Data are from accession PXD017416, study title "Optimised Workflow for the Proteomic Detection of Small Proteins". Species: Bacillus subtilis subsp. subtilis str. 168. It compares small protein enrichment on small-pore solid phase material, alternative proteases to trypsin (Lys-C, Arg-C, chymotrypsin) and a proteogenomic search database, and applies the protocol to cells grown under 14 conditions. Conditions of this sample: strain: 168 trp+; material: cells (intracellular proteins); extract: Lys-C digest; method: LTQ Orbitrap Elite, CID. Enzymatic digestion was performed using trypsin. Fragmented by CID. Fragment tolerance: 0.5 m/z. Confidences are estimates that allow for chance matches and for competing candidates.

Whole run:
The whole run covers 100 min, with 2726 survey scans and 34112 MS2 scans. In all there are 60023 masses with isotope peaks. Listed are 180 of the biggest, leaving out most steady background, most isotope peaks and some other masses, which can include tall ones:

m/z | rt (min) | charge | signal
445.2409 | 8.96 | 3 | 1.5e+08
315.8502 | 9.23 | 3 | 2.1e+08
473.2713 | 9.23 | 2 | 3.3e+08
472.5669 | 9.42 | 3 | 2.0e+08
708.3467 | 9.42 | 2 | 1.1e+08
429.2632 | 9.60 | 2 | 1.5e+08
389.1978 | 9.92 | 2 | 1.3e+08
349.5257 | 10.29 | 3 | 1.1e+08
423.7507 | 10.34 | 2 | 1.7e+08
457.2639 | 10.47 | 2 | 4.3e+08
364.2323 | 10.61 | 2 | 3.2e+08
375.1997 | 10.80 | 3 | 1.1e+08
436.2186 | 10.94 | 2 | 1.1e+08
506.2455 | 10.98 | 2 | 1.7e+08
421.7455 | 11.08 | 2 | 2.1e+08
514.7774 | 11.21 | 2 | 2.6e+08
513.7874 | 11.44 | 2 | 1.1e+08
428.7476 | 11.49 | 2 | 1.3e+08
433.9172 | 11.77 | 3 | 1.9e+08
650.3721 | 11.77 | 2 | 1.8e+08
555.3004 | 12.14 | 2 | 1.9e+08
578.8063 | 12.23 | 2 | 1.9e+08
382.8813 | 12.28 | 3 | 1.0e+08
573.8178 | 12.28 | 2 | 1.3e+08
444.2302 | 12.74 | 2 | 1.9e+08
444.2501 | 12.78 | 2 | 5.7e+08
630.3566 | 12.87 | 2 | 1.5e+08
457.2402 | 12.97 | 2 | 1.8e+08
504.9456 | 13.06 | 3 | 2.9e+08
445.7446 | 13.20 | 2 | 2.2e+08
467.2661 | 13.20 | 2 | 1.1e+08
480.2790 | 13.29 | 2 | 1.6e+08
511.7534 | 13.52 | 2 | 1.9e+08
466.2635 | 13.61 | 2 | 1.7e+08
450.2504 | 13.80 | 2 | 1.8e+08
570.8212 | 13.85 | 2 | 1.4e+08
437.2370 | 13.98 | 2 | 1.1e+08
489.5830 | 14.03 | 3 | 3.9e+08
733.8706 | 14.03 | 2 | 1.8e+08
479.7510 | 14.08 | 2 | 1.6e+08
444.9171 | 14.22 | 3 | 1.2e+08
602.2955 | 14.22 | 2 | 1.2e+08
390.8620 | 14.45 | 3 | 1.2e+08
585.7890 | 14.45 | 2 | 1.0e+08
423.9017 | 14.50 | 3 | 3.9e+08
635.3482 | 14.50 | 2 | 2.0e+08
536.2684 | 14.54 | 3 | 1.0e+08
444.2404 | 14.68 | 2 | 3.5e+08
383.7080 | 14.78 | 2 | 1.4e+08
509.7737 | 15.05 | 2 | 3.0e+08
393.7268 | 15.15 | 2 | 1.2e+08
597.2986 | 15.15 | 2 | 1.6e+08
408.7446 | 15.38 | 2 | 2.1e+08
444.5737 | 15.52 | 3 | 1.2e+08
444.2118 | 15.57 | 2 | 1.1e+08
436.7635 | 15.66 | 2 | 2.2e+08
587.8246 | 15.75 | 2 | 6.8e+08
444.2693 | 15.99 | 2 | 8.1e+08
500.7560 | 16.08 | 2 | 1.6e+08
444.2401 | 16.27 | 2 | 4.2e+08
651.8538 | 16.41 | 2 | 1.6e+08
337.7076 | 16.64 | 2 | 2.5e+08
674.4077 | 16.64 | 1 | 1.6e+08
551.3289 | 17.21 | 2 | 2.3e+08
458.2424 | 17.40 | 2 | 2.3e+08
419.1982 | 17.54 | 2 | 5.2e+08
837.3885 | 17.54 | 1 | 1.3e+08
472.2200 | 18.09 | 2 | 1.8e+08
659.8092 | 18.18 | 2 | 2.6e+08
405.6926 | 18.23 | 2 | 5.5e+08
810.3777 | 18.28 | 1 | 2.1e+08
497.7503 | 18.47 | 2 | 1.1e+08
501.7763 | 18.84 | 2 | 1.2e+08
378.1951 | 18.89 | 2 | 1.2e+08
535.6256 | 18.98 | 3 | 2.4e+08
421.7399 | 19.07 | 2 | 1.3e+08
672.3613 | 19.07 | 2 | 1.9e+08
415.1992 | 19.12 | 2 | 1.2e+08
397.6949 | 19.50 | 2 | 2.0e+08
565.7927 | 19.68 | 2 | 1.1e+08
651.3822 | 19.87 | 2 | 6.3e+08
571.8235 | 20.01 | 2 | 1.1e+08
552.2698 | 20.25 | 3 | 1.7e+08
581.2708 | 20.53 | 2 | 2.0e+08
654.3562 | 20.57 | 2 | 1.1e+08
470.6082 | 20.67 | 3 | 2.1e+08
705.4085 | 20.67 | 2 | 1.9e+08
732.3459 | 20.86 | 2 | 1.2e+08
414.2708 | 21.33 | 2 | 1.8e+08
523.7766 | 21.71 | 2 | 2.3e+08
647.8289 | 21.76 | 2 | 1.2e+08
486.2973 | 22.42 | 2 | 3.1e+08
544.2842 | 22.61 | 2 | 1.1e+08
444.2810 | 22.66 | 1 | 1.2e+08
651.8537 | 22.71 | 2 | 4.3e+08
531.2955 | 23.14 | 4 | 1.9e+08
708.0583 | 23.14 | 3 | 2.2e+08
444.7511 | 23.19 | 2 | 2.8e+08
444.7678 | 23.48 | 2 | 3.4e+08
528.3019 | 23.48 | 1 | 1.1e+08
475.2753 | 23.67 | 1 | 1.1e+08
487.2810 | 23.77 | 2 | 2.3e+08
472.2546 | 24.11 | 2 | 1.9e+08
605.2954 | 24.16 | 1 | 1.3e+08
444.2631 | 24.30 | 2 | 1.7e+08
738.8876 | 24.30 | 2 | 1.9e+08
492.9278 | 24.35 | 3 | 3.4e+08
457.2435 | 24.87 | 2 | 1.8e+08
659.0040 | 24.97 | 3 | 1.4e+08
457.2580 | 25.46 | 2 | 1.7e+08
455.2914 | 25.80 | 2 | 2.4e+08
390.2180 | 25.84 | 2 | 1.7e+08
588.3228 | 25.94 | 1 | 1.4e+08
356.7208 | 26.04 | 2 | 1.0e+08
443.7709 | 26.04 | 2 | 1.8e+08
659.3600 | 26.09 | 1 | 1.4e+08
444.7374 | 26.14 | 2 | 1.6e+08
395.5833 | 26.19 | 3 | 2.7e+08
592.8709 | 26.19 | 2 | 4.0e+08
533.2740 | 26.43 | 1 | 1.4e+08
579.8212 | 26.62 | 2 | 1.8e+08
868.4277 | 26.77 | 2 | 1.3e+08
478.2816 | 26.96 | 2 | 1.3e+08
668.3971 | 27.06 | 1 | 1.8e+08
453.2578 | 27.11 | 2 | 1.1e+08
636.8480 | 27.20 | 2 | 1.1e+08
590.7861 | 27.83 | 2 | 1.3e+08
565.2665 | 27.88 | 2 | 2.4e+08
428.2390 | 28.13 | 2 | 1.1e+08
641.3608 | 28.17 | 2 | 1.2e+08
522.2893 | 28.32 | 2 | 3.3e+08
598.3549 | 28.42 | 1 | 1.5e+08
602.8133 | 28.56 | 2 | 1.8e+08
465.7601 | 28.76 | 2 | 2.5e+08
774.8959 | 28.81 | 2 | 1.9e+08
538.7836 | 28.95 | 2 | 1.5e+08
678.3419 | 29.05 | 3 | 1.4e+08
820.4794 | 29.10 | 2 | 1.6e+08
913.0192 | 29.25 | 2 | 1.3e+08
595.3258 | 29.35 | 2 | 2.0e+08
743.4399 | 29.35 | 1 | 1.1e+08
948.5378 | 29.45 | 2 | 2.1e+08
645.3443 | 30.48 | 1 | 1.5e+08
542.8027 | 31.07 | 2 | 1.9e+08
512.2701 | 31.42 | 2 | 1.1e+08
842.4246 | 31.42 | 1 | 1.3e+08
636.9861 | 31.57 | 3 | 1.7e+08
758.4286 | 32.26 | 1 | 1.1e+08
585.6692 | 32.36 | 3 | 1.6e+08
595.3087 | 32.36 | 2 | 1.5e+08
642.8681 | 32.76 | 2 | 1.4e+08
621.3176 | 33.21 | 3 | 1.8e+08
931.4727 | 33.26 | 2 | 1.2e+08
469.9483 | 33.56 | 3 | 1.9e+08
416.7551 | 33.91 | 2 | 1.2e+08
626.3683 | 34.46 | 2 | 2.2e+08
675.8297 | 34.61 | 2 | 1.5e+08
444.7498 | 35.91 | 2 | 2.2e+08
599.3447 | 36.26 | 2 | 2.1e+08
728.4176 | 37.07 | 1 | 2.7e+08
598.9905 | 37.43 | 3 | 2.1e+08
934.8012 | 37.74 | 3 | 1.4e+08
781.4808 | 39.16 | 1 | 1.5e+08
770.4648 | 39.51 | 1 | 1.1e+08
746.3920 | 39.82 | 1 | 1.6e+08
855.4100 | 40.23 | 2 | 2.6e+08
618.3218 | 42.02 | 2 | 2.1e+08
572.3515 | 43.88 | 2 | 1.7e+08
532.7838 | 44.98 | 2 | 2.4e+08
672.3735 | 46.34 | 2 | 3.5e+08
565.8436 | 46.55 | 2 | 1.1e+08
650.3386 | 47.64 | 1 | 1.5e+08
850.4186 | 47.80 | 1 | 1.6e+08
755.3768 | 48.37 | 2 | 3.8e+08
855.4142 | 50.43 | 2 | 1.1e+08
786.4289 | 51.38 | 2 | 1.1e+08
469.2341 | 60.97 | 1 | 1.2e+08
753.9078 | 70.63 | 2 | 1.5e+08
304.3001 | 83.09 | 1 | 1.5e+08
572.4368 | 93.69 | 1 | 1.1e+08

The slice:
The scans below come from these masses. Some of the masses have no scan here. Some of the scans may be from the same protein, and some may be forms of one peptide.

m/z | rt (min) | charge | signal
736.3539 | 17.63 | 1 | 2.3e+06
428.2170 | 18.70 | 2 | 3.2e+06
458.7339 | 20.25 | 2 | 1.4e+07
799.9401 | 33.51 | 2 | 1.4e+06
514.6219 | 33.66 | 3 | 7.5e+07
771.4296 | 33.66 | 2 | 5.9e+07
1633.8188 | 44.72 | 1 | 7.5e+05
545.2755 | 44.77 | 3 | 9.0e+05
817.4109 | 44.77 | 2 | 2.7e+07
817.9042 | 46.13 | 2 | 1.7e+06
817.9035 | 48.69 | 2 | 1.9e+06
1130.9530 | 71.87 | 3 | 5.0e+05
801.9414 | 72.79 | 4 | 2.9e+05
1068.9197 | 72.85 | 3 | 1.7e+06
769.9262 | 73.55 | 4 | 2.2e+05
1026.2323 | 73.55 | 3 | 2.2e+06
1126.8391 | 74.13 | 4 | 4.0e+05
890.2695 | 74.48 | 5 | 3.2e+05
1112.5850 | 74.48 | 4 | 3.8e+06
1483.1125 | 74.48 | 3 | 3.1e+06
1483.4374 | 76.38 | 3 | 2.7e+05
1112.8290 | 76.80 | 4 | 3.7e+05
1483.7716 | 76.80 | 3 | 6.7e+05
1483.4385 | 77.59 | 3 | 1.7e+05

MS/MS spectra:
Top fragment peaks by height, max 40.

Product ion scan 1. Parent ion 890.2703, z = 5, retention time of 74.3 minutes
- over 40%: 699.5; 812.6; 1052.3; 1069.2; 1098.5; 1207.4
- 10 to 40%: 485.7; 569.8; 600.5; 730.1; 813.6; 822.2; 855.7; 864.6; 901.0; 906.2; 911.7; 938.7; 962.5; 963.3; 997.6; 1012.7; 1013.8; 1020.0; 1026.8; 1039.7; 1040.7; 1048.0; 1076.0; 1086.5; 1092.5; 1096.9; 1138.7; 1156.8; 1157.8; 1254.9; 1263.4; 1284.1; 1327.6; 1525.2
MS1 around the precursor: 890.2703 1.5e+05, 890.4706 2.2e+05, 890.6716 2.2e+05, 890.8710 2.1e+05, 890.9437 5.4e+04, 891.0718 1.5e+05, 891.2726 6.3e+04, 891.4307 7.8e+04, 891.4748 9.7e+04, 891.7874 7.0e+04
Identified fragments: y5 (600.5) | y6 (699.5) | b14^2 (730.1) | y7 (812.6) | y7+i (813.6) | y8 (911.7) | y26^3 (997.6) | y9 (1012.7) | y9+i (1013.8) | y28^3 (1069.2) | b20^2 (1086.5) | b11 (1156.8) | b11+i (1157.8) | b23^2 (1263.4) | b24^2 (1327.6)
Likeliest peptide: PETIDQTNASVSQSQQDLIDQLLKPEVQESLTVLVDQLPK
Estimated confidence: 90%
Competing matches: none

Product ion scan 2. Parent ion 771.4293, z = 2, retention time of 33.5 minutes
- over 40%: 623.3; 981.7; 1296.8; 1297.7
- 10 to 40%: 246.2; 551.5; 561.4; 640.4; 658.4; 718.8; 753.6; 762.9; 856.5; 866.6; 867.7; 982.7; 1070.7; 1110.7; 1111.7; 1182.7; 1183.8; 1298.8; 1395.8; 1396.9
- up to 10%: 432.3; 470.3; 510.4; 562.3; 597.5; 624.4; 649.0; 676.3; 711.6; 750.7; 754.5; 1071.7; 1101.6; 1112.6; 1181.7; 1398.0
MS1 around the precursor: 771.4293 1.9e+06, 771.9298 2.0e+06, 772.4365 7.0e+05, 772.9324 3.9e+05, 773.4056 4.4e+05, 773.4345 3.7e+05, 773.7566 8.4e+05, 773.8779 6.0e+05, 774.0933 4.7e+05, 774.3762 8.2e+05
Identified fragments: y2 (246.2) | y4 (432.3) | y10^2 (551.5) | y5 (561.4) | y5+i (562.3) | b5 (597.5) | b12^2 (649.0) | y6-H2O or y12^2 (658.4) | y6 (676.3) | b7-NH3 (750.7) | b8 (866.6) | b8+i (867.7) | b9 (981.7) | b9+i (982.7) | y10 (1101.6) | b10 (1110.7) | b11 (1181.7) | b12 (1296.8) | b12+i (1297.7) | b13 (1395.8) | b13+i (1396.9)
Likeliest peptide: IIVDRLGVDEADVK
Estimated confidence: 99%
Competing matches: none

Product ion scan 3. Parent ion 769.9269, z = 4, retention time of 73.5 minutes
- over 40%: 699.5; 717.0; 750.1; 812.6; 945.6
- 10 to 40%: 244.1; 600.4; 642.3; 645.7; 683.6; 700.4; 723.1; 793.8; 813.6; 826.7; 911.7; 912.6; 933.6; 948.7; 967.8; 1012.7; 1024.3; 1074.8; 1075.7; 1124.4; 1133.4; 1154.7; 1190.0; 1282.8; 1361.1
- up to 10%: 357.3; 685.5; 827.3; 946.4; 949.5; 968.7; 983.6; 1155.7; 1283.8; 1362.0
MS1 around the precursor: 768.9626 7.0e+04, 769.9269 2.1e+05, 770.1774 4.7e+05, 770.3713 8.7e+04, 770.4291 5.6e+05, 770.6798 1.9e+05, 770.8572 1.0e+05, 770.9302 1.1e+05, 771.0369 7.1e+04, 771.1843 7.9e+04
Compared with scan 1, this peptide measures about 1370.64 Da lighter. Shared peaks include that scan's y5, y6, y7, y8 and y9.
Identified fragments: y2 (244.1) | y3 (357.3) | y5 (600.4) | b6 (685.5) | y6 (699.5) | y6+i (700.4) | y7 (812.6) | y7+i (813.6) | y8 (911.7) | y8+i (912.6) | b17-H2O^2 (967.8) | y9 (1012.7) | b18-H2O^2 (1024.3) | b19-H2O^2 or y19^2 (1074.8) | b20^2 (1133.4) | b10 (1154.7) | b10+i (1155.7) | b21^2 (1190.0) | b11 (1282.8) | b11+i (1283.8) | b24^2 (1361.1)
Likeliest peptide: SQQDLIDQLLKPEVQESLTVLVDQLPK
Estimated confidence: 90%
Competing matches: none

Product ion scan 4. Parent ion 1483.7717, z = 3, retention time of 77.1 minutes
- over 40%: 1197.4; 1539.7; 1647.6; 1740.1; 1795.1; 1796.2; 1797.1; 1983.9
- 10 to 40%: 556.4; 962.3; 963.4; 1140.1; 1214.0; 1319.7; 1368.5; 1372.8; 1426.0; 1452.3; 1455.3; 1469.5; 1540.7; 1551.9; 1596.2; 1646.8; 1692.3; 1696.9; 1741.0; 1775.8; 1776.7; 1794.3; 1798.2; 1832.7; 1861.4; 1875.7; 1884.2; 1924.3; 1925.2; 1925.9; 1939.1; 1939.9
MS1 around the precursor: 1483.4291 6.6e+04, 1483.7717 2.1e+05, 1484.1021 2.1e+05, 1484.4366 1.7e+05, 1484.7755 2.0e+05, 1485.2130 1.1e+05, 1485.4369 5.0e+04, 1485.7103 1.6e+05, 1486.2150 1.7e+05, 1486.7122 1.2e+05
Identified fragments: b5 (556.4) | y20^2 (1140.1) | y21^2 (1197.4) | y27^2 (1539.7) | y14-H2O (1551.9) | y29^2 (1646.8) | y30^2 (1696.9) | y31^2 (1740.1) | y32^2 (1775.8) | y16 (1796.2) | y16+i (1797.1) | y33^2 (1832.7) | b34^2 (1875.7) | y17 (1924.3) | b18-NH3 (1925.9)
Likeliest peptide: PETIDQTNASVSQSQQDLIDQLLKPEVQ(deam)ESLTVLVDQLPK via the M+1 peak
Estimated confidence: 25%
Competing matches: PETIDQTNASVSQSQQDLIDQ(deam)LLKPEVQESLTVLVDQLPK via the M+1 peak 20%; PETIDQTNASVSQSQQDLIDQ(deam)LLKPEVQESLTVLVDQ(deam)LPK 10%; PETIDQTNASVSQSQQDLIDQLLKPEVQ(deam)ESLTVLVDQ(deam)LPK 5%

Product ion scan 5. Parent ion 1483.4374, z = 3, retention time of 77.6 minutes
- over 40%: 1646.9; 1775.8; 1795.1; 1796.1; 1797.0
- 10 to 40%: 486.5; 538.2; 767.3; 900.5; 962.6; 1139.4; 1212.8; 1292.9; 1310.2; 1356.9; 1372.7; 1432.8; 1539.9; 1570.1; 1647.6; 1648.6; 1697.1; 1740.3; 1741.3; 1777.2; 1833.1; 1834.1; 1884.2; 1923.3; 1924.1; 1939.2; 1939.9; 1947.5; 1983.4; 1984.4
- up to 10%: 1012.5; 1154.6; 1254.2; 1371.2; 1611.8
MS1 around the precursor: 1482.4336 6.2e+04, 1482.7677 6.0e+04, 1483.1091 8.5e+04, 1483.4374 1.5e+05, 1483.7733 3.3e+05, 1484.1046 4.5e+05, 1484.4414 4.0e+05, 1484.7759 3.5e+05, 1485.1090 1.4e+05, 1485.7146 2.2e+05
Identified fragments: b5-H2O (538.2) | b7-H2O (767.3) | y17^2 (962.6) | y9 (1012.5) | b11-NH3 or y20^2 (1139.4) | y11 (1212.8) | y23^2 (1310.2) | y14 (1570.1) | y29^2 (1646.9) | y31^2 (1740.3) | y32^2 (1775.8) | y16 (1796.1) | y16+i (1797.0) | y35^2 (1947.5)
Likeliest peptide: PETIDQTNASVSQSQQDLIDQLLKPEVQ(deam)ESLTVLVDQLPK
Estimated confidence: 70%
Competing matches: PETIDQTNASVSQSQQDLIDQLLKPEVQESLTVLVDQ(deam)LPK 5%
Same sequence; the site is what is uncertain.

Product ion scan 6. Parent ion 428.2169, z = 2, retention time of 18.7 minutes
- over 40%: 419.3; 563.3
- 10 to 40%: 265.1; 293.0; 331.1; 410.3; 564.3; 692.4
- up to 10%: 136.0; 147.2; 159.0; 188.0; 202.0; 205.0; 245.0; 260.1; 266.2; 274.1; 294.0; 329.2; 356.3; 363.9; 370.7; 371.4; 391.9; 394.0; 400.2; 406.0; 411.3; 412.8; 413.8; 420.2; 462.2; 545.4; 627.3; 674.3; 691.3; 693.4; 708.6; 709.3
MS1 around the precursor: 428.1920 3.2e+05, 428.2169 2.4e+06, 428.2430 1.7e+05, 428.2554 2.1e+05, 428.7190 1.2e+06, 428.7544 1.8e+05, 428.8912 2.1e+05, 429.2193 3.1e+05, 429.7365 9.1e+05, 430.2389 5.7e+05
Identified fragments: y1 (147.2) | y2 (260.1) | a2 (265.1) | b2 (293.0) | y3 (331.1) | b3 (394.0) | p-H2O^2 (419.3) | y4 (462.2) | y5 (563.3) | y5+i (564.3) | y6-H2O (674.3) | b6-H2O (691.3) | y6 (692.4) | y6+i (693.4) | b6 (709.3)
Likeliest peptide: YETMAIK
Estimated confidence: 99%
Competing matches: none

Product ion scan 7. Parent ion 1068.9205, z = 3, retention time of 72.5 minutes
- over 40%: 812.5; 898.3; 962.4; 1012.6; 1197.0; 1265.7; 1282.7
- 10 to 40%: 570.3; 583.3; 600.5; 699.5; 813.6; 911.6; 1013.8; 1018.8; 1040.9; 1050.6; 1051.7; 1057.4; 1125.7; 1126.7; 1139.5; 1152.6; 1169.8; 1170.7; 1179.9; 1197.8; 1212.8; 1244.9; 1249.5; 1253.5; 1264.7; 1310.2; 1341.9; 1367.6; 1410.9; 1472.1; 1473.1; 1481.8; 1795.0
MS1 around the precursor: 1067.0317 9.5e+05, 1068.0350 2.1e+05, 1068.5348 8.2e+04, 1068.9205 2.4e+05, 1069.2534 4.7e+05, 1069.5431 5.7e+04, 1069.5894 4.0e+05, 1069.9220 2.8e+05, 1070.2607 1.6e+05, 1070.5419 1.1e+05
Against scan 3, the neutral mass is about 128.06 Da heavier. The peaks in common include that scan's y5, y6, y7, y8 and y9. Shifted by that mass: that scan's b10 to 1282.7 (b11 here), b11 to 1410.9 (b12 here).
Identified fragments: b5-NH3 (570.3) | y5 (600.5) | y6 (699.5) | y7 (812.5) | y16^2 (898.3) | y8 (911.6) | y17^2 (962.4) | y9 (1012.6) | y9+i (1013.8) | y18^2 (1018.8) | b18^2 (1040.9) | y10 (1125.7) | y20^2 (1139.5) | b10-NH3 (1152.6) | b10 (1169.8) | y21^2 (1197.0) | y11 (1212.8) | b22-H2O^2 or y22-NH3^2 (1244.9) | y22^2 or b22^2 (1253.5) | b11-H2O (1264.7) | b11-NH3 (1265.7) | b11 (1282.7) | y23^2 (1310.2) | y12 (1341.9) | y24^2 (1367.6) | b12 (1410.9) | y16 (1795.0)
Likeliest peptide: QSQQDLIDQLLKPEVQESLTVLVDQLPK
Estimated confidence: 99%
Competing matches: none

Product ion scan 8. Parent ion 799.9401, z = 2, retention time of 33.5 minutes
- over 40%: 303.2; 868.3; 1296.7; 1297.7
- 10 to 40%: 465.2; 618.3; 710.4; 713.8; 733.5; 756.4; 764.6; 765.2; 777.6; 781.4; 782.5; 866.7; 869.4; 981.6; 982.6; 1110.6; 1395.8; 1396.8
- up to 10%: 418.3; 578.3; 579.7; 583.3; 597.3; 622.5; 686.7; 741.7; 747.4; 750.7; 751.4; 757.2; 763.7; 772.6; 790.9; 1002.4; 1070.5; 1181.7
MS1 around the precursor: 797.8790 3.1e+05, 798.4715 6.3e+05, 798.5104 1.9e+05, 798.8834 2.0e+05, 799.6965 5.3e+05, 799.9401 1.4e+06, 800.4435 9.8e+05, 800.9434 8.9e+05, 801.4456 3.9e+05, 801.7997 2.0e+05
Identified fragments: no assignments
Likeliest peptide: unidentified

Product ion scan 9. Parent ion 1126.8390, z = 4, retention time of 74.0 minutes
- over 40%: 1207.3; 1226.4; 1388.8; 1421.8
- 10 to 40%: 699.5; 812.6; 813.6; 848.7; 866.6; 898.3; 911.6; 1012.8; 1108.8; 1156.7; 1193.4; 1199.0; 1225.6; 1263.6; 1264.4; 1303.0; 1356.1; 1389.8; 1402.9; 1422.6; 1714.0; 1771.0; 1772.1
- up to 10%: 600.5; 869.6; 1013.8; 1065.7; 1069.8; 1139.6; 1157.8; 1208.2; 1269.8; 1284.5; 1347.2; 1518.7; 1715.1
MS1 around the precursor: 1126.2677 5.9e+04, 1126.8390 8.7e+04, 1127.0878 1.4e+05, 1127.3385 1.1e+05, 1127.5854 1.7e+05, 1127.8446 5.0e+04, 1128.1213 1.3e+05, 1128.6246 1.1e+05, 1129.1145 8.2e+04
Identified fragments: y5 (600.5) | y6 (699.5) | y7 (812.6) | y7+i (813.6) | y16^2 (898.3) | y8 (911.6) | y9 (1012.8) | y9+i (1013.8) | y10-NH3 (1108.8) | b11-NH3 or y20^2 (1139.6) | b11 (1156.7) | b11+i (1157.8) | y21^2 or b12-H2O (1225.6) | b22-H2O^2 (1226.4) | b24^2 (1356.1) | b27^2 (1518.7)
Likeliest peptide: PETIDQTNASVSQSQQDLID(cam)QLLKPEVQESLTVLVDQLPK
Estimated confidence: 10%
Competing matches: PETIDQTNASVSQSQQDLIDQLLK(cam)PEVQESLTVLVDQLPK 5%; PETIDQTNASVSQSQQDLIDQLLKPEVQE(cam)SLTVLVDQLPK 5%; PETIDQTNASVSQSQQD(cam)LIDQLLKPEVQESLTVLVDQLPK 5%
Same sequence; the site is what is uncertain.

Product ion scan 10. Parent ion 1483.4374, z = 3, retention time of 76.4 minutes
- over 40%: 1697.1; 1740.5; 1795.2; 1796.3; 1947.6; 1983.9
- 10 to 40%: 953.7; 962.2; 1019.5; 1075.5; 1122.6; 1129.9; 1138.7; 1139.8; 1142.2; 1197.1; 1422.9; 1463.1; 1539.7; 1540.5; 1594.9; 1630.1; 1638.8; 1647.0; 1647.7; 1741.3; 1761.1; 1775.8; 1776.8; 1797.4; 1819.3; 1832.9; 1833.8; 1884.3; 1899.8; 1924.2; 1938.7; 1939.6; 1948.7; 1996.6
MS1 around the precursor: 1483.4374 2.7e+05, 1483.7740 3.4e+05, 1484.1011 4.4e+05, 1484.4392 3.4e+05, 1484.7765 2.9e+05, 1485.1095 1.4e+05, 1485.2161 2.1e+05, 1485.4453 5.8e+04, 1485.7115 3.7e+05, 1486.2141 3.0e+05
Identified fragments: y20^2 (1139.8) | y21^2 (1197.1) | y25-H2O^2 (1422.9) | y27^2 (1539.7) | y29^2 (1647.0) | y32^2 (1775.8) | b33^2 (1819.3) | y33^2 (1832.9) | y17 (1924.2)
Likeliest peptide: PETIDQTNASVSQSQQDLIDQLLKPEVQ(deam)ESLTVLVDQLPK
Estimated confidence: 35%
Competing matches: PETIDQTNASVSQSQQDLIDQLLKPEVQESLTVLVDQ(deam)LPK 20%; PETIDQTNASVSQSQQDLIDQ(deam)LLKPEVQESLTVLVDQLPK 20%
Same sequence; the site is what is uncertain.

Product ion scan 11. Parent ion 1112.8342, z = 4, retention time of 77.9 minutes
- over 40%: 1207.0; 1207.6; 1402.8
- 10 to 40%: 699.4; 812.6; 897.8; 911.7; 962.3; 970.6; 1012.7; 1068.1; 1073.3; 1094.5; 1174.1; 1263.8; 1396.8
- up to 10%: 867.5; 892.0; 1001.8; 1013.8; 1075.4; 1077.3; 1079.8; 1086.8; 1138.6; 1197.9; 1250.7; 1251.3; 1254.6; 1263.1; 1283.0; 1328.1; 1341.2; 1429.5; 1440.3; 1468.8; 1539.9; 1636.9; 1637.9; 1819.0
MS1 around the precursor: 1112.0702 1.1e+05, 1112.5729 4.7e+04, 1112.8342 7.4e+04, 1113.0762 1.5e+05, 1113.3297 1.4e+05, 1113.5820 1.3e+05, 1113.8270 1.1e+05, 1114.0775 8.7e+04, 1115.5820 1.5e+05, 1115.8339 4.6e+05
Identified fragments: y6 (699.4) | y7 (812.6) | y8 (911.7) | y17^2 (962.3) | b9 (970.6) | y9 (1012.7) | y9+i (1013.8) | y19^2 (1075.4) | b20-H2O^2 (1077.3) | b11-H2O (1138.6) | b22-H2O^2 (1197.9) | b22^2 (1207.0) | b23^2 (1263.1) | b26^2 (1440.3)
Likeliest peptide: PETIDQTNASVSQSQQDLIDQLLKPEVQESLTVLVDQLPK via the M+1 peak
Estimated confidence: 55%
Competing matches: none

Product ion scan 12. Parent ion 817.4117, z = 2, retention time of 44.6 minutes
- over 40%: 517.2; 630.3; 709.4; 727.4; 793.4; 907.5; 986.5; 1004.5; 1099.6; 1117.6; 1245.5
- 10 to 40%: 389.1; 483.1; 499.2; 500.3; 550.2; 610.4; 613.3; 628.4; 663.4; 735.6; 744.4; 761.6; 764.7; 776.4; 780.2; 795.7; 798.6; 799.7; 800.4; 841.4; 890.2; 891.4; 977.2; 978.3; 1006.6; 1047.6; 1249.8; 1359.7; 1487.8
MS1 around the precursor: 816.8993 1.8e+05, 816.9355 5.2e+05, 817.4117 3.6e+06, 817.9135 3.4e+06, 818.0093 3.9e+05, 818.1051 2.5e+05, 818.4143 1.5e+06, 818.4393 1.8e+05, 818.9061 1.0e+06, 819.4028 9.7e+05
Identified fragments: y3 (389.1) | y4-H2O (499.2) | y4 (517.2) | b7-H2O (610.4) | y5-NH3 (613.3) | b7 (628.4) | y5 (630.3) | b8-H2O (709.4) | b8 (727.4) | y6-NH3 (776.4) | y6 (793.4) | b9 (841.4) | y7 (907.5) | b10-H2O (986.5) | b10 (1004.5) | y8 (1006.6) | b11-H2O (1099.6) | b11 (1117.6) | b12 (1245.5) | y11 (1249.8) | b13 (1359.7) | b14 (1487.8)
Likeliest peptide: IATVGDAVNYIQNQQ
Estimated confidence: 99%
Competing matches: none

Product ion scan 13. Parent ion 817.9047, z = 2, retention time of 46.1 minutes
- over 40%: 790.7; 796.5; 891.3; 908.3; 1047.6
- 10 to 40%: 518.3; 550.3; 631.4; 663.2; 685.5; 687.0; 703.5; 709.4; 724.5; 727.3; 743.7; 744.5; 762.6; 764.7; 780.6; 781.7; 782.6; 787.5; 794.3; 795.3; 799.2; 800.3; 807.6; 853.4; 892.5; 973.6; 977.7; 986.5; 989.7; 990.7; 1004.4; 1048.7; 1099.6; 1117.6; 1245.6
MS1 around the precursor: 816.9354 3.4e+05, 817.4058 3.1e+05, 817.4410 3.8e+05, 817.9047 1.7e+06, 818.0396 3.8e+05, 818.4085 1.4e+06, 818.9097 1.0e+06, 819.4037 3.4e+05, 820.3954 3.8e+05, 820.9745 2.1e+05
Relative to scan 12, this peptide measures about 0.99 Da heavier. The peaks in common include scan 12's b8, b10, b11 and b12.
Identified fragments: y4 (518.3) | y5 (631.4) | b8 (727.3) | y6 (794.3) | y7 (908.3) | b10-H2O (986.5) | b10 (1004.4) | b11-H2O (1099.6) | b11 (1117.6) | b12 (1245.6)
Likeliest peptide: IATVGDAVNYIQNQQ(deam)
Estimated confidence: 65%
Competing matches: IATVGDAVNYIQNQ(deam)Q 15%; IATVGDAVNYIQN(deam)QQ 10%
Same sequence; the site is what is uncertain.

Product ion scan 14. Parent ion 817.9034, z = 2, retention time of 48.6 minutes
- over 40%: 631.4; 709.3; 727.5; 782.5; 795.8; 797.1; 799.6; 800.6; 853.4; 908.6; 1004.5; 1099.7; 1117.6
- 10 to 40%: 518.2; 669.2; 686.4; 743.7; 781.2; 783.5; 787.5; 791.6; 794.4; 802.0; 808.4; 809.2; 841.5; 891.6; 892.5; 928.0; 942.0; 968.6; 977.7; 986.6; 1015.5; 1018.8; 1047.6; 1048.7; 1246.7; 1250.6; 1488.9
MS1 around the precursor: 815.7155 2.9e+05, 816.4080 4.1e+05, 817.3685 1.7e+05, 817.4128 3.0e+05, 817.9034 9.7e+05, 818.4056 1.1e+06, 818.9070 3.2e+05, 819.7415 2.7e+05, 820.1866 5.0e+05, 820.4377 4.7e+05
Relative to scan 12, this peptide measures about 0.98 Da heavier. Shared peaks include that scan's b8, b9, b10 and b11.
Identified fragments: y4 (518.2) | y5 (631.4) | b8 (727.5) | y6 (794.4) | b9 (841.5) | y7 (908.6) | b10-H2O (986.6) | b10 (1004.5) | b11-H2O (1099.7) | b11 (1117.6) | b12 (1246.7) | y11 (1250.6) | b14 (1488.9)
Likeliest peptide: IATVGDAVNYIQ(deam)NQQ
Estimated confidence: 85%
Competing matches: IATVGDAVNYIQN(deam)QQ 5%; IATVGDAVNYIQNQ(deam)Q 5%
Same sequence; the site is what is uncertain.

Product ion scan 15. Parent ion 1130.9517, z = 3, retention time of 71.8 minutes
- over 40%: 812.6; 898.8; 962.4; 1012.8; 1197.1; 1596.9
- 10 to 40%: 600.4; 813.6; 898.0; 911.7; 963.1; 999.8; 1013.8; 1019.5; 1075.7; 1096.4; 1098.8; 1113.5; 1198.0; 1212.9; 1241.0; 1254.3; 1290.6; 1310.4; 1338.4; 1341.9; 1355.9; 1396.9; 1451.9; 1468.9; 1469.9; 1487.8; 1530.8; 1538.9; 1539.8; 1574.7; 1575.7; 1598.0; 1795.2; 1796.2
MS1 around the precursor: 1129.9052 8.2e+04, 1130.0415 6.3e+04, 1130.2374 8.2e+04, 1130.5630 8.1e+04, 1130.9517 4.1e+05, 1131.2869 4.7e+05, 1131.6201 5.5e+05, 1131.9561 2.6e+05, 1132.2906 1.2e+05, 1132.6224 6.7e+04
Compared with scan 7, this peptide measures about 186.09 Da heavier. Recurring here: that scan's y8, y9, y11, y12, y16, y16^2, y17^2 and y21^2. Shifted by that mass: that scan's b10 to 1355.9 (b12 here), b11 to 1468.9 (b13 here), b12 to 1596.9 (b14 here).
Identified fragments: y5 (600.4) | y7 (812.6) | y7+i (813.6) | y16^2 (898.0) | y8 (911.7) | y17^2 (962.4) | y9 (1012.8) | y9+i (1013.8) | y21^2 (1197.1) | y11 (1212.9) | b22^2 (1241.0) | b23^2 (1290.6) | y12 (1341.9) | b12 (1355.9) | y13-H2O or b13-NH3 (1451.9) | b13 (1468.9) | y13 (1469.9) | y27^2 (1538.9) | b28^2 (1574.7) | b14 (1596.9) | b14+i (1598.0) | y16 (1795.2) | y16+i (1796.2)
Likeliest peptide: VSQSQQDLIDQLLKPEVQESLTVLVDQLPK
Estimated confidence: 90%
Competing matches: none

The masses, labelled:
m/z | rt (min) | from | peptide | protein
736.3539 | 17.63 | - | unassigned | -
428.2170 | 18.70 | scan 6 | YETMAIK | fabF
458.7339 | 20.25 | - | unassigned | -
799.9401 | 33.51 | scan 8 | unassigned | -
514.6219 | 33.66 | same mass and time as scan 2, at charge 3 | IIVDRLGVDEADVK | acpA
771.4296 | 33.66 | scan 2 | IIVDRLGVDEADVK | acpA
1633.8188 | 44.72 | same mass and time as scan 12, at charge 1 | IATVGDAVNYIQNQQ | acpA
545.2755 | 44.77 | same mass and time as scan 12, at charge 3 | IATVGDAVNYIQNQQ | acpA
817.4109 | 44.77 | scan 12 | IATVGDAVNYIQNQQ | acpA
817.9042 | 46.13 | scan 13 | IATVGDAVNYIQNQQ(deam) (site uncertain) | acpA
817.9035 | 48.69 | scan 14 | IATVGDAVNYIQ(deam)NQQ (site uncertain) | acpA
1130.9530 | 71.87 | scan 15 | VSQSQQDLIDQLLKPEVQESLTVLVDQLPK | yjlC
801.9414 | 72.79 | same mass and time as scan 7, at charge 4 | QSQQDLIDQLLKPEVQESLTVLVDQLPK | yjlC
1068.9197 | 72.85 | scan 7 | QSQQDLIDQLLKPEVQESLTVLVDQLPK | yjlC
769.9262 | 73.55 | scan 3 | SQQDLIDQLLKPEVQESLTVLVDQLPK | yjlC
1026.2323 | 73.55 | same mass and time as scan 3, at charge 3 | SQQDLIDQLLKPEVQESLTVLVDQLPK | yjlC
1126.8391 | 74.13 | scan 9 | PETIDQTNASVSQSQQDLID(cam)QLLKPEVQESLTVLVDQLPK (only a guess) | yjlC, if the peptide is right
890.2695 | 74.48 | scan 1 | PETIDQTNASVSQSQQDLIDQLLKPEVQESLTVLVDQLPK | yjlC
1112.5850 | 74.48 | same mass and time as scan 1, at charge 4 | PETIDQTNASVSQSQQDLIDQLLKPEVQESLTVLVDQLPK | yjlC
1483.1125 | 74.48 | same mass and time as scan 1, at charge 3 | PETIDQTNASVSQSQQDLIDQLLKPEVQESLTVLVDQLPK | yjlC
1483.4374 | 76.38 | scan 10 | PETIDQTNASVSQSQQDLIDQLLKPEVQ(deam)ESLTVLVDQLPK (only a guess) | yjlC, if the peptide is right
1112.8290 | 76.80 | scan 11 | PETIDQTNASVSQSQQDLIDQLLKPEVQESLTVLVDQLPK via the M+1 peak (uncertain) | yjlC, if the peptide is right
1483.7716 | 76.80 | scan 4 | PETIDQTNASVSQSQQDLIDQLLKPEVQ(deam)ESLTVLVDQLPK via the M+1 peak (only a guess) | yjlC, if the peptide is right
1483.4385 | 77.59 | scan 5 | PETIDQTNASVSQSQQDLIDQLLKPEVQ(deam)ESLTVLVDQLPK (uncertain) | yjlC, if the peptide is right

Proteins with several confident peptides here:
- Scans 1, 3, 7 and 15: 4 peptides of Uncharacterized protein YjlC (yjlC, O34633). These scans cover residues 2-41 of its 140 residues. Scans 4, 5, 9, 10 and 11 may belong here too.
- Scans 2, 12, 13 and 14: 2 peptides of Acyl carrier protein (acpA, P80643). These scans cover residues 11-24 and 63-77 of its 77 residues.